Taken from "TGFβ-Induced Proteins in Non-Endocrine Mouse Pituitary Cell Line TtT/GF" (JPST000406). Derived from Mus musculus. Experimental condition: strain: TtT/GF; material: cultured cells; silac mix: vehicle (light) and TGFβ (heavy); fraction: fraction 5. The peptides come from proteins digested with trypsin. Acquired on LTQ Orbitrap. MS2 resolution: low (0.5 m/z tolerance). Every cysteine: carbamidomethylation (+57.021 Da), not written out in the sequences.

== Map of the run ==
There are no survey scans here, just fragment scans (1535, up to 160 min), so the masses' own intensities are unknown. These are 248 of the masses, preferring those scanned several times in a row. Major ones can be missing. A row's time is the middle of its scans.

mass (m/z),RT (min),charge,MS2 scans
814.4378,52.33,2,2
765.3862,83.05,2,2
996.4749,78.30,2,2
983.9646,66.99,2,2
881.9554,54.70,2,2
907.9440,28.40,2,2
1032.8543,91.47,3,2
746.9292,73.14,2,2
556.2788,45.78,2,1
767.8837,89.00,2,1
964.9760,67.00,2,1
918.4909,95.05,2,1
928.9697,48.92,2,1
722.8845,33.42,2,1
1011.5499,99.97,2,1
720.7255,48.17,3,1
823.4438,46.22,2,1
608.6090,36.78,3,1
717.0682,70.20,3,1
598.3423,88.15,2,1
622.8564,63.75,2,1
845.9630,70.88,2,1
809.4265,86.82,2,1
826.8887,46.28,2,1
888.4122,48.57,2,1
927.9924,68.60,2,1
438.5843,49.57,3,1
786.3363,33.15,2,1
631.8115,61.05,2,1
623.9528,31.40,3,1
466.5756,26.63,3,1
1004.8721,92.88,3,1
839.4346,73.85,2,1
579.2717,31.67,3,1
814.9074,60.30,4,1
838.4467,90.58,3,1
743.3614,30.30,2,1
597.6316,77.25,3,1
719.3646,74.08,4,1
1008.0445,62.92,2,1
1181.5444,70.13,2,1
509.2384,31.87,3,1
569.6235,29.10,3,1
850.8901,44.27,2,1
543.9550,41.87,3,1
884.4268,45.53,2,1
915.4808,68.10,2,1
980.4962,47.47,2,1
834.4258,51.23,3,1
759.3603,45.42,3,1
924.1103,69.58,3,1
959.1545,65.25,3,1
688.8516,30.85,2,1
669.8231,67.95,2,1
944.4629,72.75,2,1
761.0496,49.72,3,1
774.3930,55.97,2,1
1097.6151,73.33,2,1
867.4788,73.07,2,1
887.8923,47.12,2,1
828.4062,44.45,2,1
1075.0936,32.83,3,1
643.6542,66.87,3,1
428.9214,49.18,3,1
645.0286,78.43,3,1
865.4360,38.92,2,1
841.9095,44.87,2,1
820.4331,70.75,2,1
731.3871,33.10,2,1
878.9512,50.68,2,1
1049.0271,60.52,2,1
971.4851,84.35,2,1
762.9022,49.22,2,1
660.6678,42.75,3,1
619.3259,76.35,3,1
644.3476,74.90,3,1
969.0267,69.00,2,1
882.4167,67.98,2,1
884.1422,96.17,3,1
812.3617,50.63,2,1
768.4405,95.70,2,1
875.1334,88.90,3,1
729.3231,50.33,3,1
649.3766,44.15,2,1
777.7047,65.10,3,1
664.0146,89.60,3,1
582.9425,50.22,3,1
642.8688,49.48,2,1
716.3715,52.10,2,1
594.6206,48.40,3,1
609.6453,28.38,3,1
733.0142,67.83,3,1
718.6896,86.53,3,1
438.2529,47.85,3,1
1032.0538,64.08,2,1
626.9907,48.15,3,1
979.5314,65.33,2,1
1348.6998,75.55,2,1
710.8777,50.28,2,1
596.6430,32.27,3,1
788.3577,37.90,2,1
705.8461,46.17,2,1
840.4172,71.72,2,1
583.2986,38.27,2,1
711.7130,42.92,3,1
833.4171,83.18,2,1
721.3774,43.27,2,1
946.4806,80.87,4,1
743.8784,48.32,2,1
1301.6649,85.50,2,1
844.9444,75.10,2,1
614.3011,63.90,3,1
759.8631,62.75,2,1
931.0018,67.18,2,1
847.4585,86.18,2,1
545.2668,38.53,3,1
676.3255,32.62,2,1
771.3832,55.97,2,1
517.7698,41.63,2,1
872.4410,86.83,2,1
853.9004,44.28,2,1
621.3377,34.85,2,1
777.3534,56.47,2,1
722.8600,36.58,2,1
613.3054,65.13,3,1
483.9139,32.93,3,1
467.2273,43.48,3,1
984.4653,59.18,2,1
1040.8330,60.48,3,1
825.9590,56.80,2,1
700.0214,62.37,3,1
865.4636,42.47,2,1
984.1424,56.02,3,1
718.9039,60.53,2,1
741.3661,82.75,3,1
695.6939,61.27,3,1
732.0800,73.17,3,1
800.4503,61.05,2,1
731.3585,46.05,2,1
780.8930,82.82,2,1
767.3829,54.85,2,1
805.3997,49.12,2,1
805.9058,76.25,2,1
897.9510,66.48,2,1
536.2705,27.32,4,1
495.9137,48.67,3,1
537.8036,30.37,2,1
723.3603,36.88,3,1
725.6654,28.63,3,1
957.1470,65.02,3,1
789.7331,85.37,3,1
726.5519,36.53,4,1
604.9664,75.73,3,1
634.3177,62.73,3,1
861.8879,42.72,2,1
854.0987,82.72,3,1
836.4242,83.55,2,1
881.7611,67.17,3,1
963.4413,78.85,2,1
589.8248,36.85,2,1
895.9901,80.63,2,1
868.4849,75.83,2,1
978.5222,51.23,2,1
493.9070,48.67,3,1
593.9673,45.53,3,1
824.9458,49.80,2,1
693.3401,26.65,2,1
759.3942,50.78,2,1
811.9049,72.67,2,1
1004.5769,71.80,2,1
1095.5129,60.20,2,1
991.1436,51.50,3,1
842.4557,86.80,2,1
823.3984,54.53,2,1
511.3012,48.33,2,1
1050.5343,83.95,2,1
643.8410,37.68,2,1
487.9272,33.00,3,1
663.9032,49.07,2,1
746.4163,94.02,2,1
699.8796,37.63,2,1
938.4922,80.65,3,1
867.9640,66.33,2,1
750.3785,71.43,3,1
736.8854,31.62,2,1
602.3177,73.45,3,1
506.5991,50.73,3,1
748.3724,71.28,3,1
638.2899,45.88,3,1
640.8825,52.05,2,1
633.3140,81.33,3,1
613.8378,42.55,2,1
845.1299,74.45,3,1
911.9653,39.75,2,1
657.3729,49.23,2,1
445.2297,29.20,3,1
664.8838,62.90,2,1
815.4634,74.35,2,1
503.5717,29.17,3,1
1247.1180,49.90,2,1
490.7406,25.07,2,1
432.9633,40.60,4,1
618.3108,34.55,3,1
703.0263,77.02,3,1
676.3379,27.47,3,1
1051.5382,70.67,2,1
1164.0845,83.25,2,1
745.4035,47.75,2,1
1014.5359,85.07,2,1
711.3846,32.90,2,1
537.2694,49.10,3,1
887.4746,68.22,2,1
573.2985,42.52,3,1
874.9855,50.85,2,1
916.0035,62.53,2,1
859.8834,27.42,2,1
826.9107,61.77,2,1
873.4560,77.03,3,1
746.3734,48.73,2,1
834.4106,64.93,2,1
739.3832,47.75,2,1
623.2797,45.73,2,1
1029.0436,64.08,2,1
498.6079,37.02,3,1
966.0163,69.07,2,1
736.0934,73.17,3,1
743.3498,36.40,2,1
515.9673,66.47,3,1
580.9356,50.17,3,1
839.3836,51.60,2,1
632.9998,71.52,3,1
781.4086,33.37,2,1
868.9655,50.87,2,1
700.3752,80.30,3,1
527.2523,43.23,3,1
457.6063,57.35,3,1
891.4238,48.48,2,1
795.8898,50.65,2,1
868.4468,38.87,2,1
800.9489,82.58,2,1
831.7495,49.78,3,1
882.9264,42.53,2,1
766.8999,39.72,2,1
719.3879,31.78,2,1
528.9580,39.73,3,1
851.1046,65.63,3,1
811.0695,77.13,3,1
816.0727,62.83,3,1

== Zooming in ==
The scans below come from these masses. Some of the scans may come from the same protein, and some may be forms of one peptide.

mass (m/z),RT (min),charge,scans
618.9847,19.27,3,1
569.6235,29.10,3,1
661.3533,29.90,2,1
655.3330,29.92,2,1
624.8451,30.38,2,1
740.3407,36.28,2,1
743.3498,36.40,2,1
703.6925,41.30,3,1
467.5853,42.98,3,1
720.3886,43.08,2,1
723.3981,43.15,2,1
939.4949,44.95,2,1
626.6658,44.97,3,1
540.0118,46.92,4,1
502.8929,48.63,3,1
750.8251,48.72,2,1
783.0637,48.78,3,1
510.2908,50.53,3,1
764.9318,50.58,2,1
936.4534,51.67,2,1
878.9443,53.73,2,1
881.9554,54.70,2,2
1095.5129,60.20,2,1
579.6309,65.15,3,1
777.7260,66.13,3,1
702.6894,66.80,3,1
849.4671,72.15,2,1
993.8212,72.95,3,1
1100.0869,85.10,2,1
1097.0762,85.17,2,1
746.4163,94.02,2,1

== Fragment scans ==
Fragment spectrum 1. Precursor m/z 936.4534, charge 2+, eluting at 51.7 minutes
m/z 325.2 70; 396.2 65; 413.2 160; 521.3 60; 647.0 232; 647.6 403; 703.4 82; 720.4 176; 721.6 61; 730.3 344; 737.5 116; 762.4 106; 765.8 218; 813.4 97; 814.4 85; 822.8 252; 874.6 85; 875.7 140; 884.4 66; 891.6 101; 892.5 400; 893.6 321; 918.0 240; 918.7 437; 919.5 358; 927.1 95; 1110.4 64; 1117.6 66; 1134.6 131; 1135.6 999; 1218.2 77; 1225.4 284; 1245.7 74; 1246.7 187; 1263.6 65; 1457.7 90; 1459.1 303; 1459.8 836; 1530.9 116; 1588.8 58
Interpreted peaks: 1135.6 is y9, 1459.8 is y12, 647.6 is y5, 730.3 is y12++, 1225.4 is b11, 822.8 is y14++, 765.8 is y13++, 1246.7 is y10-NH3, 720.4 is b7-NH3, 413.2 is b4, 737.5 is b7, 1530.9 is y13, 762.4 is y6, 891.6 is y7, 1245.7 is y10-H2O, 325.2 is b3-NH3, 1117.6 is y9-H2O, 1263.6 is y10, 396.2 is b4-NH3, 1110.4 is b10, 721.6 is b7-NH3 isotope, 1588.8 is b14
Possible identities:
1) NLNAPVQPFEDPEHMK[Label:13C(6)] 99%

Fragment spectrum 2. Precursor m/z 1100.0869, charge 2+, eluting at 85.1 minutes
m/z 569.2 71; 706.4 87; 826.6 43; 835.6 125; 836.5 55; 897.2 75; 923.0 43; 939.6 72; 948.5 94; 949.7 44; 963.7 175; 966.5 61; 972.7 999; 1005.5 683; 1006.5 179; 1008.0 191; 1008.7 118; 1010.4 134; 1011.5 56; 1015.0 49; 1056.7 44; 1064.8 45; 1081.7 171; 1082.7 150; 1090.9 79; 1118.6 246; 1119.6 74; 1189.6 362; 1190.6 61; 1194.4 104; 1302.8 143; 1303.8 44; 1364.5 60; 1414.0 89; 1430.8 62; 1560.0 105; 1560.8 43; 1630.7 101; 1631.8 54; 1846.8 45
Interpreted peaks: 972.7 is y17++, 1005.5 is y9, 1189.6 is y11, 1118.6 is y10, 1008.0 is y18++, 1006.5 is y9 isotope, 963.7 is y17-H2O++, 1081.7 is b10, 1302.8 is y12, 1010.4 is b9, 835.6 is y7, 1560.0 is y14, 1194.4 is b11, 1630.7 is b15, 948.5 is y8, 706.4 is y6, 1090.9 is parent-H2O++, 1119.6 is y10 isotope, 569.2 is y5, 1430.8 is y13, 1190.6 is y11 isotope, 1011.5 is b9 isotope, 836.5 is y7 isotope, 1631.8 is b15 isotope, 949.7 is y8 isotope, 1303.8 is y12 isotope, 1560.8 is y14 isotope
Possible identities:
1) ALAPTWEQLALGLEHSETVK[Label:13C(6)] 99%

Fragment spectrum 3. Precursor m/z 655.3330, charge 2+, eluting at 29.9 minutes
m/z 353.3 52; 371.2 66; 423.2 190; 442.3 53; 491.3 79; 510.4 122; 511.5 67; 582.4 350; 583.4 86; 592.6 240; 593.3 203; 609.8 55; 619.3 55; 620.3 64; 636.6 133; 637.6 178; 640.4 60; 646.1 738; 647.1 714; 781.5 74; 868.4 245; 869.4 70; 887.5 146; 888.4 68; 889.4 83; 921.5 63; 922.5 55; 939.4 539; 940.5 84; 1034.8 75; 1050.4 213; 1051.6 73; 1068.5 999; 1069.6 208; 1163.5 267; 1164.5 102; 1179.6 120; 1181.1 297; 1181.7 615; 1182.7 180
Interpreted peaks: 1068.5 is y9, 646.1 is parent-H2O++, 1181.7 is y10, 939.4 is y8, 582.4 is b10++ or y10-H2O++, 1163.5 is b10, 868.4 is y7, 1050.4 is y9-H2O, 1069.6 is y9 isotope, 423.2 is y3, 1182.7 is y10 isotope, 887.5 is b8, 940.5 is y8 isotope, 781.5 is y6, 1051.6 is y9-H2O isotope, 888.4 is b8 isotope, 371.2 is b3, 921.5 is y8-H2O, 640.4 is b6-NH3, 442.3 is b4, 353.3 is b3-H2O
Possible identities:
1) KIEASQTEFEK 99%

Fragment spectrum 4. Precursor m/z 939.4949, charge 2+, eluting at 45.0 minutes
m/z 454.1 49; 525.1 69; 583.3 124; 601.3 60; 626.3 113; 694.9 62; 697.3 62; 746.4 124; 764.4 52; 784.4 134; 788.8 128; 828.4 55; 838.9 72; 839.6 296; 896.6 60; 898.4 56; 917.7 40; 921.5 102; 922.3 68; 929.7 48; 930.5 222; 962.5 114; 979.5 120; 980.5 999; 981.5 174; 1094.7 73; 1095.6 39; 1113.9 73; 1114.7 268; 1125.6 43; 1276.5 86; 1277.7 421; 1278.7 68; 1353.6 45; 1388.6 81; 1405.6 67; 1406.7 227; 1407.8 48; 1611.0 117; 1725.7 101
Interpreted peaks: 980.5 is y10, 1277.7 is y12, 839.6 is y16++, 1114.7 is y11, 1406.7 is y13, 930.5 is parent-H2O++, 981.5 is y10 isotope, 784.4 is y8, 788.8 is y15++, 746.4 is b7-H2O, 583.3 is b6-H2O, 1611.0 is b16, 962.5 is y10-H2O, 626.3 is y6, 1725.7 is b17, 1388.6 is y13-H2O, 1094.7 is b10, 525.1 is y5, 1278.7 is y12 isotope, 694.9 is y13-H2O++, 697.3 is y7, 601.3 is b6, 898.4 is b8, 764.4 is b7, 454.1 is b5-H2O, 1407.8 is y13 isotope, 1353.6 is b13, 1095.6 is b10 isotope
Possible identities:
1) SLTGIEYK[Label:13C(6)]PVSATGAEDK[Label:13C(6)] 99%

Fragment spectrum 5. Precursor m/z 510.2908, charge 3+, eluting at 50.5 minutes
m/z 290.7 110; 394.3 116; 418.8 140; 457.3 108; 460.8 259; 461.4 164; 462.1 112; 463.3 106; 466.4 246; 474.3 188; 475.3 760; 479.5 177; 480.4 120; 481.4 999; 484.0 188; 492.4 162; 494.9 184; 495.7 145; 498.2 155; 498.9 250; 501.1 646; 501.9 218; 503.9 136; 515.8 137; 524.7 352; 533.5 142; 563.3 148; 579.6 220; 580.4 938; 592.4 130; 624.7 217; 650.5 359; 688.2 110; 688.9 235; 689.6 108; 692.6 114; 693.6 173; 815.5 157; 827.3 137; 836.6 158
Interpreted peaks: 481.4 is y4, 580.4 is y5, 475.3 is b8++, 524.7 is b9++, 688.9 is b12++, 693.6 is y6, 836.6 is b7, 418.8 is b7++, 592.4 is b5, 394.3 is y3
Possible identities:
1) SK[Label:13C(6)]QLEDELVSLQK[Label:13C(6)] 99%

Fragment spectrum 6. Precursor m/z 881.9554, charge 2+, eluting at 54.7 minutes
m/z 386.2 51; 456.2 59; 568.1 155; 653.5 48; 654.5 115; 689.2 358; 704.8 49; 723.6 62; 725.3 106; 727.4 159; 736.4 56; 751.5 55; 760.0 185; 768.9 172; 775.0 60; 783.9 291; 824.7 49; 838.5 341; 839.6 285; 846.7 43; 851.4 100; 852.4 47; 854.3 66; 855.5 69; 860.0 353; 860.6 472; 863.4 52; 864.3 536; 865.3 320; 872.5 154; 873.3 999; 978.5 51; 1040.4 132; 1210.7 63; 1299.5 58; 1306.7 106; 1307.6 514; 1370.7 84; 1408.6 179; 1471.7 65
Interpreted peaks: 873.3 is parent-H2O++, 1307.6 is y11, 760.0 is y13-H2O++, 1408.6 is y12, 768.9 is y13++, 1040.4 is y8, 654.5 is y11++, 725.3 is y6, 854.3 is y7, 1210.7 is y10, 723.6 is b7, 456.2 is b4, 704.8 is y12++
Possible identities:
1) IIQTPGLWESENQNK[Label:13C(6)] 99%

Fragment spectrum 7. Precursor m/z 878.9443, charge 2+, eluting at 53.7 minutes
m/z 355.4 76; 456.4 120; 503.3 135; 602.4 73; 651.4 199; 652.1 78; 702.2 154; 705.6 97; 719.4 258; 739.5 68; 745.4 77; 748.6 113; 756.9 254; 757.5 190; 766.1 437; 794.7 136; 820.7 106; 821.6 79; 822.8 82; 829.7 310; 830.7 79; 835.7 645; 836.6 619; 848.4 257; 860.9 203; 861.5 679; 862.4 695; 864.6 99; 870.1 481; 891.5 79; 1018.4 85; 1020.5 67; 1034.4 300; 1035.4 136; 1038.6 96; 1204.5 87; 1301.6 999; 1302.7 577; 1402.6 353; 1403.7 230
Relative to scan 6, the neutral mass is about 6.02 Da lighter. The peaks in common include scan 6's b4. Shifted by that mass: scan 6's y6 to 719.4, y7 to 848.4, y8 to 1034.4, y10 to 1204.5, y11 to 1301.6.
Interpreted peaks: 1301.6 is y11, 1302.7 is y11 isotope, 870.1 is parent-H2O++, 766.1 is y13++, 1402.6 is y12, 1034.4 is y8, 719.4 is y6, 848.4 is y7, 756.9 is y13-H2O++, 1403.7 is y12 isotope, 651.4 is y11++, 702.2 is y12++ or y6-NH3, 1035.4 is y8 isotope, 503.3 is y4, 456.4 is b4, 705.6 is b7-H2O, 1038.6 is b9, 1204.5 is y10, 822.8 is y14++, 891.5 is b8-H2O, 355.4 is b3, 1020.5 is b9-H2O
Possible identities:
1) IIQTPGLWESENQNK 99%

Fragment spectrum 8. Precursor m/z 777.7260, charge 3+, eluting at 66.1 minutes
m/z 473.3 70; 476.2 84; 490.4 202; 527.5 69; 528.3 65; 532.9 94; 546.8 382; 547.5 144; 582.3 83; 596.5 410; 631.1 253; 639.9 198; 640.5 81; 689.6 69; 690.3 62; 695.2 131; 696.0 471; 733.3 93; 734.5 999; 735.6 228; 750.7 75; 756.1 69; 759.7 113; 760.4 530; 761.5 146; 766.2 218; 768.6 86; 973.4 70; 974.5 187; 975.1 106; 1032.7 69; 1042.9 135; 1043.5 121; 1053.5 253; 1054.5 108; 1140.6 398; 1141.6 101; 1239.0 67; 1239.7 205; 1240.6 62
Interpreted peaks: 696.0 is y18+++, 596.5 is b10++, 1140.6 is y10, 546.8 is b9++, 631.1 is b11-H2O++, 1053.5 is y9, 1239.7 is y11, 490.4 is b8++, 639.9 is b11++, 974.5 is y17++, 1042.9 is y18++, 1054.5 is y9 isotope, 1141.6 is y10 isotope, 582.3 is b5-H2O, 1032.7 is b18++, 527.5 is y9++, 1240.6 is y11 isotope
Possible identities:
1) FVHSENQHLVSPEALDFLDK[Label:13C(6)] 90%

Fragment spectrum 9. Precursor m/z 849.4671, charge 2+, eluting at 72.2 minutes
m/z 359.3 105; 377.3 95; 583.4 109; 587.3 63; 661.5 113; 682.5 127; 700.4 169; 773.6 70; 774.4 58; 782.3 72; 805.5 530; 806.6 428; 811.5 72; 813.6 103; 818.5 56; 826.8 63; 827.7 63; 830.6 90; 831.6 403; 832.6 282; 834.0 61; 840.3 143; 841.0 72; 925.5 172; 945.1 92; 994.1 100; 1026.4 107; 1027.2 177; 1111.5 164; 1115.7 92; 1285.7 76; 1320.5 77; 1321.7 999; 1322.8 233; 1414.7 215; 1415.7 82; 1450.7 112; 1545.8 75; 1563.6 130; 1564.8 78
Interpreted peaks: 1321.7 is y11, 1322.8 is y11 isotope, 1414.7 is b12, 925.5 is y8, 1111.5 is y9, 840.3 is parent-H2O++, 1563.6 is y13, 682.5 is y6, 661.5 is y11++, 1450.7 is y12, 583.4 is y5, 359.3 is b3-H2O, 377.3 is b3, 1115.7 is b9, 1415.7 is b12 isotope, 1564.8 is y13 isotope, 1285.7 is b11, 782.3 is y13++, 811.5 is y7, 587.3 is b5
Possible identities:
1) K[Label:13C(6)]LEPIWNEVGLEMK[Label:13C(6)] 99%

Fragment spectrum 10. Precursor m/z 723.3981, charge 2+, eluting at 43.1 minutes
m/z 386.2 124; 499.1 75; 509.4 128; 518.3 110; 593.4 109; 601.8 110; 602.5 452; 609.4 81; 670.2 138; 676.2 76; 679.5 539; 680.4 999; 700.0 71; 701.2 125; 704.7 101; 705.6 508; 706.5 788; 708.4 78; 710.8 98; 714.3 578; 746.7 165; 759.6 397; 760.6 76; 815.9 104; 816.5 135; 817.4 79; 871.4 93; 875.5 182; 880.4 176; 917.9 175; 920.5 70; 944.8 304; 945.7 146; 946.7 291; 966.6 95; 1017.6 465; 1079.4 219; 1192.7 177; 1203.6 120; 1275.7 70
Interpreted peaks: 714.3 is parent-H2O++, 1017.6 is y9, 602.5 is y11++, 946.7 is y8, 1079.4 is b10, 875.5 is y7, 1192.7 is b11, 746.7 is y6, 509.4 is y9++, 1203.6 is y11, 593.4 is y11-H2O++, 966.6 is b9, 609.4 is y5, 1275.7 is b12-H2O
Possible identities:
1) LESVAAEHEILTK[Label:13C(6)] 99%

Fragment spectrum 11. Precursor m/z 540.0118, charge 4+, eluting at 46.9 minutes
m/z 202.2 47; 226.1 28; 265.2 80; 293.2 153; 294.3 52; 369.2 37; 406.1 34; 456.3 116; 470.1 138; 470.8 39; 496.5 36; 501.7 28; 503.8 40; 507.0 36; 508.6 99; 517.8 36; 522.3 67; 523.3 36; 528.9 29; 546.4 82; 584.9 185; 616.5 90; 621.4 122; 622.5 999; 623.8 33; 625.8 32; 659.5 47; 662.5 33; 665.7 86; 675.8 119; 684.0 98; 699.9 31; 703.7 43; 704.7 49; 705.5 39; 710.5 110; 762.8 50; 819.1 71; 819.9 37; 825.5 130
Interpreted peaks: 622.5 is y16+++, 584.9 is y15+++, 293.2 is b2, 508.6 is y13+++, 665.7 is y17+++, 546.4 is y14+++, 265.2 is a2, 819.1 is y14++, 406.1 is b3
Possible identities:
1) YEIDLDTSDHAHLEHISR[Label:13C(6)] 98%

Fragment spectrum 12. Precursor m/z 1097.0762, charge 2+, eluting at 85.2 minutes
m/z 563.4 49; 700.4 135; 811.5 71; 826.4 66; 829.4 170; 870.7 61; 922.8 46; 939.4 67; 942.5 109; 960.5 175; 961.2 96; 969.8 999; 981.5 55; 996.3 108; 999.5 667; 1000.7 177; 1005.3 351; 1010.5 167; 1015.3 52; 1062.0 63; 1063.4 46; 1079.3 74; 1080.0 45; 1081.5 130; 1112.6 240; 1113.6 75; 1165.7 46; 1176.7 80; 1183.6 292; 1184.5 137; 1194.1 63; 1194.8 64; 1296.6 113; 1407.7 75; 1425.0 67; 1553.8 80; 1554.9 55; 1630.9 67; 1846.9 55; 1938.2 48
Compared with scan 2, the neutral mass is about 6.02 Da lighter. Shared peaks include scan 2's b9, b10, b11 and b15. Moved by the same mass: scan 2's y5 to 563.4, y6 to 700.4, y7 to 829.4, y8 to 942.5, y9 to 999.5.
Interpreted peaks: 969.8 is y17++, 999.5 is y9, 1005.3 is y18++, 1183.6 is y11, 1112.6 is y10, 1000.7 is y9 isotope, 960.5 is y17-H2O++, 829.4 is y7, 1010.5 is b9, 1184.5 is y11 isotope, 700.4 is y6, 1081.5 is b10, 1296.6 is y12, 942.5 is y8, 996.3 is y18-H2O++, 1176.7 is b11-H2O, 1553.8 is y14, 1407.7 is y13-NH3, 1113.6 is y10 isotope, 811.5 is y7-H2O, 1630.9 is b15, 1194.8 is b11, 1062.0 is y19++, 870.7 is y15++, 1846.9 is b17, 1554.9 is y14 isotope, 981.5 is y9-H2O, 563.4 is y5, 1165.7 is y11-H2O
Possible identities:
1) ALAPTWEQLALGLEHSETVK 99%

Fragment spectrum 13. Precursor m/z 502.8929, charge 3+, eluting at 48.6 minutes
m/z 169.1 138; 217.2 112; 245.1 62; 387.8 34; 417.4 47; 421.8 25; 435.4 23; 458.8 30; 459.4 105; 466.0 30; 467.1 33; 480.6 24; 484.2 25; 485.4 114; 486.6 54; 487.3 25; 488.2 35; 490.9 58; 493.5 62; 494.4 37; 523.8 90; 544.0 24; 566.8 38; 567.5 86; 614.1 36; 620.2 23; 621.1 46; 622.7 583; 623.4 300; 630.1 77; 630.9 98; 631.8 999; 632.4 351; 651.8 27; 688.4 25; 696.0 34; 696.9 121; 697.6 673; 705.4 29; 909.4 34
Interpreted peaks: 631.8 is y10++, 697.6 is y11++, 622.7 is y10-H2O++, 217.2 is a2, 459.4 is y11-H2O+++, 523.8 is y8++, 567.5 is y9++, 245.1 is b2, 909.4 is y7, 705.4 is y5
Possible identities:
1) LMESHGFEEYMK[Label:13C(6)] 99%

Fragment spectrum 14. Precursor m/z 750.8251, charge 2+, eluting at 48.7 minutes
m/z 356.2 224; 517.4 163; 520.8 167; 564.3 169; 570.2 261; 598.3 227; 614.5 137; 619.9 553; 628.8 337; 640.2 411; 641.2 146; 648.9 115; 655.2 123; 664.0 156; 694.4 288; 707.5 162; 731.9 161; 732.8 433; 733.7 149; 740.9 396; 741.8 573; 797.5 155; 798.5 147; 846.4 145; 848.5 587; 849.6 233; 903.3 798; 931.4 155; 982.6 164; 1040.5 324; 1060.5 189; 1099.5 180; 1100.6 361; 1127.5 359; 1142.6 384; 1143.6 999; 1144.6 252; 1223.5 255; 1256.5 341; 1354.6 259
Relative to scan 13, the neutral mass is about 6.02 Da lighter. Moved by the same mass, divided by the ion's charge: that scan's y7 to 903.3, y8++ to 520.8, y9++ to 564.3, y10++ to 628.8, y11++ to 694.4.
Interpreted peaks: 903.3 is y7, 741.8 is parent-H2O++, 1127.5 is y9, 1256.5 is y10, 628.8 is y10++, 1040.5 is y8, 694.4 is y11++, 570.2 is y4, 1354.6 is b11, 1223.5 is b10, 598.3 is b5, 356.2 is b3-H2O, 1060.5 is b9, 564.3 is y9++, 520.8 is y8++, 931.4 is b8, 846.4 is y6, 655.2 is b6
Possible identities:
1) LMESHGFEEYMK 99%

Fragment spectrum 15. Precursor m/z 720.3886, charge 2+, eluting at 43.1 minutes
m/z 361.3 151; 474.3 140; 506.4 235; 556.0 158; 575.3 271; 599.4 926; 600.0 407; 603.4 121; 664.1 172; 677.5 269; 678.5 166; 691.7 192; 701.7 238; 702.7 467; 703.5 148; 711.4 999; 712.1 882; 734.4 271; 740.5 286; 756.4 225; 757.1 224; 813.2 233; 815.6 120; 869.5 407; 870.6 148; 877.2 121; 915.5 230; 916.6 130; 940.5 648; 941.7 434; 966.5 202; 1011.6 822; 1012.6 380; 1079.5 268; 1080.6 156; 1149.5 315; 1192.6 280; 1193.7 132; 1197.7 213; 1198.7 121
Compared with scan 10, the neutral mass is about 6.02 Da lighter. Recurring here: scan 10's b9, b10 and b11. Shifted by that mass: scan 10's y5 to 603.4, y6 to 740.5, y7 to 869.5, y8 to 940.5, y9 to 1011.6.
Interpreted peaks: 711.4 is parent-H2O++, 599.4 is y11++, 1011.6 is y9, 940.5 is y8, 941.7 is y8 isotope, 869.5 is y7, 1012.6 is y9 isotope, 740.5 is y6, 1192.6 is b11, 1079.5 is b10, 506.4 is y9++, 1197.7 is y11, 966.5 is b9, 664.1 is y12++, 556.0 is y10++, 1080.6 is b10 isotope, 361.3 is y3, 870.6 is y7 isotope, 474.3 is y4, 1193.7 is b11 isotope, 603.4 is y5, 1198.7 is y11 isotope
Possible identities:
1) LESVAAEHEILTK 99%

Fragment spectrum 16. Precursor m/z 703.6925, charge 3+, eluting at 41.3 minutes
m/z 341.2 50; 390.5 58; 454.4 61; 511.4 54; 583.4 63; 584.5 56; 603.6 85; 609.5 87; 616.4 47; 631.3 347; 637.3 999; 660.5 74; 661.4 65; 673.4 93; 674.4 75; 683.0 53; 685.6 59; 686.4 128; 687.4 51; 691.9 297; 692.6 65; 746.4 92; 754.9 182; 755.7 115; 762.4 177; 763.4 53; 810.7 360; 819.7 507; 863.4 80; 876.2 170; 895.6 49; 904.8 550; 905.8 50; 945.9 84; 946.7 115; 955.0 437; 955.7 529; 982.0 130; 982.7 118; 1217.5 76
Interpreted peaks: 637.3 is y18+++, 904.8 is y17++, 819.7 is y15++, 955.0 is y18++, 810.7 is y15-H2O++, 754.9 is y14++, 762.4 is y7, 876.2 is y16++, 982.0 is b19++, 673.4 is y13++, 609.5 is y12++, 603.6 is y17+++, 945.9 is y18-H2O++, 863.4 is y8, 1217.5 is y12, 583.4 is b6-H2O, 454.4 is b5-H2O, 390.5 is y3, 511.4 is y10++, 763.4 is y7 isotope, 895.6 is y17-H2O++, 616.4 is y5-H2O
Possible identities:
1) SLTGIEYKPVSATGAEDKDK 99%

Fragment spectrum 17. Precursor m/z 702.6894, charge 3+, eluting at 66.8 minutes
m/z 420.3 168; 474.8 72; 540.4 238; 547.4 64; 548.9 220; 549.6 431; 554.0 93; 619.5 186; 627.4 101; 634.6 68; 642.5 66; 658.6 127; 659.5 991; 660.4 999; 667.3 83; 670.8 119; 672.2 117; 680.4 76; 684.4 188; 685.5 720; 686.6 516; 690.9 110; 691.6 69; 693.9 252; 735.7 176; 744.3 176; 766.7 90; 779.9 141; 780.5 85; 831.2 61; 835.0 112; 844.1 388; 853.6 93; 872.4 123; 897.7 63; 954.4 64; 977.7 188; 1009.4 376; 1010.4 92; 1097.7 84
Interpreted peaks: 660.4 is y18+++, 549.6 is y10++, 844.1 is b16++, 1009.4 is b10, 540.4 is y10-H2O++, 977.7 is b19++, 619.5 is y6, 744.3 is b14++, 420.3 is y4, 779.9 is b15++, 872.4 is b17++, 670.8 is b13++, 835.0 is b16-H2O++, 627.4 is b12++, 853.6 is y8, 554.0 is b11++, 1010.4 is b10 isotope, 766.7 is y7, 1097.7 is y10, 954.4 is y17++, 897.7 is y16++, 831.2 is y15-H2O++
Possible identities:
1) GAALDVHESEPFSFAQGPLK[Label:13C(6)] 99%

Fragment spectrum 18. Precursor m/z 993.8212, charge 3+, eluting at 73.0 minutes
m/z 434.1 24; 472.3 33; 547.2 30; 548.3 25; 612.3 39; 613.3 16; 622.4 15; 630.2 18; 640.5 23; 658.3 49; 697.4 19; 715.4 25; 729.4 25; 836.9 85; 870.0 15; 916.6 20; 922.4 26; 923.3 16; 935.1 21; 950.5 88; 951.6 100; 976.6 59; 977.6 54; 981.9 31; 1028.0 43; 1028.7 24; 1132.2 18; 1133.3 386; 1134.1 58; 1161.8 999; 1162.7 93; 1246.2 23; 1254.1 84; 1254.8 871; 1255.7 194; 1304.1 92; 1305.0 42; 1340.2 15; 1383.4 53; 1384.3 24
Interpreted peaks: 1161.8 is y22++, 1254.8 is y23++, 1133.3 is y21++, 1304.1 is y24++, 950.5 is y27-H2O+++ or y27-NH3+++, 836.9 is y23+++, 1383.4 is y26++, 658.3 is b6, 1028.0 is y19++, 472.3 is b5, 715.4 is b7, 935.1 is y17++
Possible identities:
1) ITSAVWGPLGECVIAGHESGELNQYSAK[Label:13C(6)] 90%

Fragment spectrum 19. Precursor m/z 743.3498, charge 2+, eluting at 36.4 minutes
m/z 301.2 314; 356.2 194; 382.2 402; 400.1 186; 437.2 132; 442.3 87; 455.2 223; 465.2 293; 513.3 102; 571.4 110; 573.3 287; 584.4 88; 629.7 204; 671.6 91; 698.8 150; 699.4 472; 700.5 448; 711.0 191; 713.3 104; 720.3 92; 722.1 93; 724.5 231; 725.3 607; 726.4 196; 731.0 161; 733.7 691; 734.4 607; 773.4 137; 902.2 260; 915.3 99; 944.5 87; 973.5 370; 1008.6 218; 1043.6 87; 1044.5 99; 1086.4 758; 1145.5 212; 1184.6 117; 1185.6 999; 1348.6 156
Interpreted peaks: 1185.6 is y11, 1086.4 is y10, 734.4 is parent-H2O++, 382.2 is b3-H2O, 973.5 is y9, 301.2 is b2, 902.2 is y8, 400.1 is b3, 1348.6 is y12, 773.4 is y7, 571.4 is y5, 713.3 is b6, 513.3 is b4, 915.3 is b8, 1044.5 is b9, 584.4 is b5 or y11-H2O++, 442.3 is y4
Possible identities:
1) HYVIAESDEMSAK[Label:13C(6)] 99%

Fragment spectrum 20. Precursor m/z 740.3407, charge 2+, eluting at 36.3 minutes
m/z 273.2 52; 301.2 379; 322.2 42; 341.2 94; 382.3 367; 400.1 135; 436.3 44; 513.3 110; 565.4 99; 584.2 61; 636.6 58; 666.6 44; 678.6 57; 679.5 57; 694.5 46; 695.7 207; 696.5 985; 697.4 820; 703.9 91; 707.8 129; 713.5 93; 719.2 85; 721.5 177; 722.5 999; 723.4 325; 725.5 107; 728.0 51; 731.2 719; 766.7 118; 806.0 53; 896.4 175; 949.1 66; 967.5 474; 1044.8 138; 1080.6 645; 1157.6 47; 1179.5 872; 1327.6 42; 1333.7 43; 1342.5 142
Relative to scan 19, the neutral mass is about 6.02 Da lighter. Shared peaks include that scan's b2, b3, b4 and b6. Shifted by that mass: scan 19's y4 to 436.3, y5 to 565.4, y8 to 896.4, y9 to 967.5, y10 to 1080.6.
Interpreted peaks: 1179.5 is y11, 731.2 is parent-H2O++, 1080.6 is y10, 967.5 is y9, 301.2 is b2, 382.3 is b3-H2O, 896.4 is y8, 1342.5 is y12, 400.1 is b3, 513.3 is b4, 565.4 is y5, 713.5 is b6, 273.2 is a2, 1157.6 is b10-H2O, 436.3 is y4, 1333.7 is b12
Possible identities:
1) HYVIAESDEMSAK 99%

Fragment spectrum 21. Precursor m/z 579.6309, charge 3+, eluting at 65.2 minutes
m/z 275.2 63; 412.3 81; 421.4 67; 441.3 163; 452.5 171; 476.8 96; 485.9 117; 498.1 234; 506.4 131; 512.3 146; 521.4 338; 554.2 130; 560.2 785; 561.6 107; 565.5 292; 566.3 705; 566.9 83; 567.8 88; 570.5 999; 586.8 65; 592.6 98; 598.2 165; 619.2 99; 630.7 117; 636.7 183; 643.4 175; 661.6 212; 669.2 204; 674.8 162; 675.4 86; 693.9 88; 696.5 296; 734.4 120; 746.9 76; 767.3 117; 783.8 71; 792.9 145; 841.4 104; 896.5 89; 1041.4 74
Interpreted peaks: 521.4 is b9++, 696.5 is y6, 498.1 is y9++, 441.3 is b7-H2O++, 512.3 is b9-H2O++ or y13+++, 485.9 is b8++, 767.3 is y7, 476.8 is b8-H2O++, 1041.4 is b9, 275.2 is y5++
Possible identities:
1) MAAPWWRAAFFGIGR 90%

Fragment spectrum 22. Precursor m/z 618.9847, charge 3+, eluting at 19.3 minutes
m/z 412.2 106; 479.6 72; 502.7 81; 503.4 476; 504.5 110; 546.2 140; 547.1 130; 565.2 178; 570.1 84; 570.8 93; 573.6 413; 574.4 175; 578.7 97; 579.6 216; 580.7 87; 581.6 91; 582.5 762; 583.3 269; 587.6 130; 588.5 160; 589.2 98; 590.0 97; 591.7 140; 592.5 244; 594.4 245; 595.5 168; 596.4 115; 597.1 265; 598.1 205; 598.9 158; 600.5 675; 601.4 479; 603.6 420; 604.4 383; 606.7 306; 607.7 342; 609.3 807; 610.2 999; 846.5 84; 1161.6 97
Interpreted peaks: -
Possible identities: unknown

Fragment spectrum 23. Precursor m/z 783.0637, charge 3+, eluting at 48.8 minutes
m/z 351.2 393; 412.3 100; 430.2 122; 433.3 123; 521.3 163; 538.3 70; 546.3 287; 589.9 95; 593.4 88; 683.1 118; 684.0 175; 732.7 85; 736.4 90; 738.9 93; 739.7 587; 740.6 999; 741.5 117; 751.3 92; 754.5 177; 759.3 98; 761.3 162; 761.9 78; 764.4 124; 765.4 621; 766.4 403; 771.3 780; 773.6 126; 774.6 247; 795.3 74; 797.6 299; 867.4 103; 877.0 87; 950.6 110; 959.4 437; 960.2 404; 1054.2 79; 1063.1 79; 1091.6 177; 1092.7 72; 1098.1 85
Interpreted peaks: 740.6 is y14++, 959.4 is y18++, 797.6 is y15++, 546.3 is y10++, 1091.6 is y10, 754.5 is b8, 684.0 is y13++, 430.2 is b5, 950.6 is y18-H2O++, 867.4 is b9 or b18-H2O++, 412.3 is b5-H2O, 589.9 is y11++, 736.4 is b8-H2O, 1098.1 is b22++, 795.3 is y7, 1092.7 is y10 isotope
Possible identities:
1) LGSTAPQVLNTSSPAQQAENEAK[Label:13C(6)] 90%

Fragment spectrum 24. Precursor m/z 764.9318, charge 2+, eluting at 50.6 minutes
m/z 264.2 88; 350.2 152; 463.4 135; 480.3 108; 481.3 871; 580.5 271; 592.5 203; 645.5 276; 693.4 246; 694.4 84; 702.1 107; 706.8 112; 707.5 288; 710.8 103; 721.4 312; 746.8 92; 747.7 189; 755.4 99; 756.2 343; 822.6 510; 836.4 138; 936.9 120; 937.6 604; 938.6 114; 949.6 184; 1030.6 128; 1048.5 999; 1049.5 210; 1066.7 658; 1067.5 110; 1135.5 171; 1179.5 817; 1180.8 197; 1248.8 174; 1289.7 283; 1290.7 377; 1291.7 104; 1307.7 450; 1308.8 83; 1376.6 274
The same neutral mass as scan 5, in a different charge state and at about the same time. The peaks in common include scan 5's b5, b7, y4, y5 and y6.
Interpreted peaks: 1048.5 is b9, 481.3 is y4, 1179.5 is y10, 1066.7 is y9, 937.6 is y8, 822.6 is y7, 1307.7 is y11, 1290.7 is y11-NH3, 756.2 is parent-H2O++, 721.4 is y12++, 707.5 is b6, 1289.7 is y11-H2O, 645.5 is y11-H2O++, 1376.6 is b12, 580.5 is y5, 693.4 is y6, 1049.5 is b9 isotope, 592.5 is b5, 949.6 is b8, 1248.8 is b11, 1135.5 is b10, 350.2 is b3, 836.4 is b7, 463.4 is b4, 1030.6 is b9-H2O, 938.6 is y8 isotope, 1067.5 is y9 isotope, 1291.7 is y11-NH3 isotope, 264.2 is y2-NH3, 694.4 is y6 isotope, 1308.8 is y11 isotope
Possible identities:
1) SK[Label:13C(6)]QLEDELVSLQK[Label:13C(6)] 99%

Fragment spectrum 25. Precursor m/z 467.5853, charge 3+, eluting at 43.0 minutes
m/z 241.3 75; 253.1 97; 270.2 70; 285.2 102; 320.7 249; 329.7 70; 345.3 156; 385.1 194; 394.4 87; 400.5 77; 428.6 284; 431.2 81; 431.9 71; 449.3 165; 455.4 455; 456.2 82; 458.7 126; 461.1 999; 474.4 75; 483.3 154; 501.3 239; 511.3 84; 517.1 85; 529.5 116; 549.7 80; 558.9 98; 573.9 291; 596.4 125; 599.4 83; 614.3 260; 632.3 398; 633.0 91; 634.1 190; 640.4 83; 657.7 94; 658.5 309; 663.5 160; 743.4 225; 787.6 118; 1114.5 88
Interpreted peaks: 632.3 is y10++, 658.5 is y5, 614.3 is b5, 501.3 is b4 or b8++, 743.4 is b6, 483.3 is b4-H2O, 596.4 is b5-H2O, 787.6 is y6, 529.5 is y4, 285.2 is b2, 558.9 is y9++, 1114.5 is b9, 394.4 is y6++, 640.4 is y5-H2O, 400.5 is y3, 270.2 is y2-NH3, 329.7 is y5++
Possible identities:
1) HFESLEEELK[Label:13C(6)]K[Label:13C(6)] 99%

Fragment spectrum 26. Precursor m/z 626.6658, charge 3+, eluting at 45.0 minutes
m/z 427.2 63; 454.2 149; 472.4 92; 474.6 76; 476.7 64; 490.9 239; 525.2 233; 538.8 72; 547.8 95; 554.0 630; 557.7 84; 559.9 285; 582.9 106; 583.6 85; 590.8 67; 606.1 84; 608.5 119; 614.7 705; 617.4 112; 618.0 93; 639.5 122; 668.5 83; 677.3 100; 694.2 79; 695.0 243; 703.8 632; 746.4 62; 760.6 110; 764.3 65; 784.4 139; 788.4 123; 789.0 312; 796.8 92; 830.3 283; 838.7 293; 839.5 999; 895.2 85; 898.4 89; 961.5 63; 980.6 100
The same neutral mass as scan 4, at another charge and at about the same time. Shared peaks include that scan's b7, b8, y5, y8, y10, y15++ and y16++.
Interpreted peaks: 839.5 is y16++, 703.8 is y13++, 789.0 is y15++, 490.9 is y10++, 525.2 is y5, 454.2 is b5-H2O, 784.4 is y8, 639.5 is y12++, 760.6 is y14++, 677.3 is b13++, 980.6 is y10, 547.8 is b10++, 618.0 is b12-H2O++, 472.4 is b5, 898.4 is b8, 668.5 is b13-H2O++, 538.8 is b10-H2O++, 764.3 is b7, 746.4 is b7-H2O
Possible identities:
1) SLTGIEYK[Label:13C(6)]PVSATGAEDK[Label:13C(6)] 99%

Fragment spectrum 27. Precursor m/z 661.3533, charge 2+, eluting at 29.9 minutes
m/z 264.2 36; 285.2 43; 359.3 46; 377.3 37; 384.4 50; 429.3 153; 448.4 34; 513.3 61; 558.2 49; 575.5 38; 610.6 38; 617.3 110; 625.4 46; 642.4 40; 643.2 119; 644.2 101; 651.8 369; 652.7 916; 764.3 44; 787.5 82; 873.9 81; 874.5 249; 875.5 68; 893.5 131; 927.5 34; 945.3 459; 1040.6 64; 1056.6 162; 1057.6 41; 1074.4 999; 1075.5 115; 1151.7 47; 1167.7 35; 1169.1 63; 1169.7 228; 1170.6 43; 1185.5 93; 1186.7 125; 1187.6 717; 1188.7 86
Interpreted peaks: 1074.4 is y9, 652.7 is parent-H2O++, 1187.6 is y10, 945.3 is y8, 874.5 is y7, 1169.7 is b10, 1056.6 is y9-H2O, 429.3 is y3, 893.5 is b8, 1075.5 is y9 isotope, 1188.7 is y10 isotope, 787.5 is y6, 1040.6 is b9, 558.2 is y4, 1151.7 is b10-H2O, 359.3 is b3-H2O, 764.3 is b7, 642.4 is y5-NH3, 377.3 is b3, 264.2 is y2-H2O, 448.4 is b4, 927.5 is y8-H2O
Possible identities:
1) K[Label:13C(6)]IEASQTEFEK[Label:13C(6)] 99%

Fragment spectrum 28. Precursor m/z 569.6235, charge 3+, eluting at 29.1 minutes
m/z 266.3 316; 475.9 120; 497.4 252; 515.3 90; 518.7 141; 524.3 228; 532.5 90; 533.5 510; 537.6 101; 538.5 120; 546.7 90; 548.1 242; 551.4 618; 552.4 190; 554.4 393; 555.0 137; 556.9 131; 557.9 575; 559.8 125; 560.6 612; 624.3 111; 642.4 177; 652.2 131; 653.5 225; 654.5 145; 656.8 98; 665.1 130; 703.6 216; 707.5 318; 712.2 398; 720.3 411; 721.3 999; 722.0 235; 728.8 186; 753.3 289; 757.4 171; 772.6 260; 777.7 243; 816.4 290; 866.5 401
Interpreted peaks: 721.3 is b11++, 533.5 is y8++, 266.3 is y2, 816.4 is y6, 772.6 is y12++, 524.3 is y4, 653.5 is y5, 728.8 is y11++, 642.4 is b5, 757.4 is b6, 665.1 is y10++, 475.9 is y7++, 656.8 is b10++
Possible identities:
1) YSQK[Label:13C(6)]EDK[Label:13C(6)]YEEEIK[Label:13C(6)] 99%

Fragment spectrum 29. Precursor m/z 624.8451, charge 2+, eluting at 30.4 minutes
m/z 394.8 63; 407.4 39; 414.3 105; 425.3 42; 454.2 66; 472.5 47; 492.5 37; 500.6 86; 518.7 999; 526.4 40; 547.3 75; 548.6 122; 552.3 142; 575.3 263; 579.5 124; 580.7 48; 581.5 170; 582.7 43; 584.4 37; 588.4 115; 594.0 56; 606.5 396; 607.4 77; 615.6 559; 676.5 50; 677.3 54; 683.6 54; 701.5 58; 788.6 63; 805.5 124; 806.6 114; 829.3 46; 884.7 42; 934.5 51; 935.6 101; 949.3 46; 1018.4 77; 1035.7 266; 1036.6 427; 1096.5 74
Interpreted peaks: 518.7 is y8++, 615.6 is parent-H2O++, 1036.6 is y8, 575.3 is y9++, 548.6 is y4, 414.3 is y3, 935.6 is y7, 1096.5 is b9, 788.6 is y6-H2O, 701.5 is b6, 683.6 is b6-H2O, 425.3 is b4-H2O
Possible identities:
1) VITEEEK[Label:13C(6)]NFK[Label:13C(6)] 99%

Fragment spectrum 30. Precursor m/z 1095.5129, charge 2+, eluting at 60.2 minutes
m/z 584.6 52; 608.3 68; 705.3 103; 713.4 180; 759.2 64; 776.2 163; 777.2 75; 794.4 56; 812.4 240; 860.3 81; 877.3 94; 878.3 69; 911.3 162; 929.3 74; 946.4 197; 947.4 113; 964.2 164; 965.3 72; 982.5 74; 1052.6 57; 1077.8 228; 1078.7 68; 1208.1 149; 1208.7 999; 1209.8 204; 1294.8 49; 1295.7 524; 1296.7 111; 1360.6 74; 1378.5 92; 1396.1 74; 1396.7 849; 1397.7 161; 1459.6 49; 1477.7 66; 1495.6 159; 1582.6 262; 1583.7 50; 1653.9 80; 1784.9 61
Interpreted peaks: 1208.7 is y11, 1396.7 is y13, 1295.7 is y12, 1582.6 is y15, 812.4 is y7, 1209.8 is y11 isotope, 713.4 is y6, 964.2 is b9-H2O, 776.2 is b7-H2O, 911.3 is y8, 1397.7 is y13 isotope, 1495.6 is y14, 1296.7 is y12 isotope, 877.3 is b8-H2O, 1378.5 is b13, 1653.9 is y16, 1360.6 is b13-H2O, 982.5 is b9, 608.3 is b5, 1784.9 is y17, 1583.7 is y15 isotope, 1459.6 is b14-H2O
Possible identities:
1) NYQMASVTSPSLVVECGGER[Label:13C(6)] 99%

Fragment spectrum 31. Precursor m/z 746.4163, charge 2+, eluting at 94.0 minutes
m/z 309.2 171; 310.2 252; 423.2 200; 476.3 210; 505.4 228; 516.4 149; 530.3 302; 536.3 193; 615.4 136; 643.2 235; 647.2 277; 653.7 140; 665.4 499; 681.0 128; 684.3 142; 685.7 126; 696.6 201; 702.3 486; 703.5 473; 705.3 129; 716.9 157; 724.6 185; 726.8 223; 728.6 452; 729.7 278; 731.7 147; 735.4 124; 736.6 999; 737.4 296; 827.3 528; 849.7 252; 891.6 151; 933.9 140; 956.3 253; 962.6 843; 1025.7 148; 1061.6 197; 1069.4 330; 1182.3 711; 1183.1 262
Interpreted peaks: 962.6 is y8, 827.3 is b9, 665.4 is y5, 1069.4 is b11, 530.3 is b6, 737.4 is parent-H2O++, 956.3 is b10, 310.2 is y2, 643.2 is b7, 423.2 is y3, 1061.6 is y9, 536.3 is y4
Possible identities:
1) AACGAVLLAELLER[Label:13C(6)] 99%

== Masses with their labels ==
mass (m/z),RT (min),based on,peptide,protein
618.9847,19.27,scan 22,unknown,-
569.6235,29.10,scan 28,YSQK[Label:13C(6)]EDK[Label:13C(6)]YEEEIK[Label:13C(6)],Tpm1 (or a close relative)
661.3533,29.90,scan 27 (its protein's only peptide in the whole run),K[Label:13C(6)]IEASQTEFEK[Label:13C(6)],Sec31a (rests on one peptide)
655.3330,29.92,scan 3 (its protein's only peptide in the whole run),KIEASQTEFEK,Sec31a (rests on one peptide)
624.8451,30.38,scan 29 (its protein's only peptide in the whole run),VITEEEK[Label:13C(6)]NFK[Label:13C(6)],Rpl13 (rests on one peptide)
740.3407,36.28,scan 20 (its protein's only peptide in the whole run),HYVIAESDEMSAK,Alg14 (rests on one peptide)
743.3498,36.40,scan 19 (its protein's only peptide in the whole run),HYVIAESDEMSAK[Label:13C(6)],Alg14 (rests on one peptide)
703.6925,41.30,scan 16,SLTGIEYKPVSATGAEDKDK,Eprs1
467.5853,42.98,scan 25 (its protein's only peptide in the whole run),HFESLEEELK[Label:13C(6)]K[Label:13C(6)],Luzp1 (rests on one peptide)
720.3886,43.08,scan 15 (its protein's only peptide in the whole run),LESVAAEHEILTK,Cip2a (rests on one peptide)
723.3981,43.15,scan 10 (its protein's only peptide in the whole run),LESVAAEHEILTK[Label:13C(6)],Cip2a (rests on one peptide)
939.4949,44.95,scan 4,SLTGIEYK[Label:13C(6)]PVSATGAEDK[Label:13C(6)],Eprs1
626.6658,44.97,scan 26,SLTGIEYK[Label:13C(6)]PVSATGAEDK[Label:13C(6)],Eprs1
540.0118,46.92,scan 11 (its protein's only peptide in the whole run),YEIDLDTSDHAHLEHISR[Label:13C(6)],Pfkm (rests on one peptide)
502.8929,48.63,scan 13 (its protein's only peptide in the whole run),LMESHGFEEYMK[Label:13C(6)],Fabp5 (rests on one peptide)
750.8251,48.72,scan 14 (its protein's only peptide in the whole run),LMESHGFEEYMK,Fabp5 (rests on one peptide)
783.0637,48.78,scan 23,LGSTAPQVLNTSSPAQQAENEAK[Label:13C(6)],Nsfl1c
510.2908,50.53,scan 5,SK[Label:13C(6)]QLEDELVSLQK[Label:13C(6)],Tpm1
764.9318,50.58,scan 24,SK[Label:13C(6)]QLEDELVSLQK[Label:13C(6)],Tpm1
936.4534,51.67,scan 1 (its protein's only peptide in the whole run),NLNAPVQPFEDPEHMK[Label:13C(6)],Lrp1 (rests on one peptide)
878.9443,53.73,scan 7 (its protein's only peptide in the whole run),IIQTPGLWESENQNK,Rab18 (rests on one peptide)
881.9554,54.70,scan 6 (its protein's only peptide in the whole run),IIQTPGLWESENQNK[Label:13C(6)],Rab18 (rests on one peptide)
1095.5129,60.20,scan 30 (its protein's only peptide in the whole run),NYQMASVTSPSLVVECGGER[Label:13C(6)],Myof (rests on one peptide)
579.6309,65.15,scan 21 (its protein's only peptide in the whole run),MAAPWWRAAFFGIGR,Mrpl38 (rests on one peptide)
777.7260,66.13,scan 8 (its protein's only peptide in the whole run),FVHSENQHLVSPEALDFLDK[Label:13C(6)],Csnk2a1 (rests on one peptide)
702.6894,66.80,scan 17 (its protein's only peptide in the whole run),GAALDVHESEPFSFAQGPLK[Label:13C(6)],Ctbp2 (rests on one peptide)
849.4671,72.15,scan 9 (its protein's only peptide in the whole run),K[Label:13C(6)]LEPIWNEVGLEMK[Label:13C(6)],Tmx3 (rests on one peptide)
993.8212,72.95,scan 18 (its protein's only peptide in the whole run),ITSAVWGPLGECVIAGHESGELNQYSAK[Label:13C(6)],Eif3i (rests on one peptide)
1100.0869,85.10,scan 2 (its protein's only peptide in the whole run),ALAPTWEQLALGLEHSETVK[Label:13C(6)],Txndc5 (rests on one peptide)
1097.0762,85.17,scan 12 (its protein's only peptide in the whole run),ALAPTWEQLALGLEHSETVK,Txndc5 (rests on one peptide)
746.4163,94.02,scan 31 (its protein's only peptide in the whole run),AACGAVLLAELLER[Label:13C(6)],Slc15a4 (rests on one peptide)

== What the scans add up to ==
- Scans 4, 16 and 26: 2 peptides of Bifunctional glutamate/proline--tRNA ligase (Eprs1, Q8CGC7). These scans cover residues 944-963 of its 1512 residues.
- Scans 5, 24 and 28: 2 peptides of Tropomyosin alpha-1 chain (Tpm1, P58771). These scans cover residues 36-48 and 214-226 of its 284 residues. 1 of the peptides could also come from a close relative.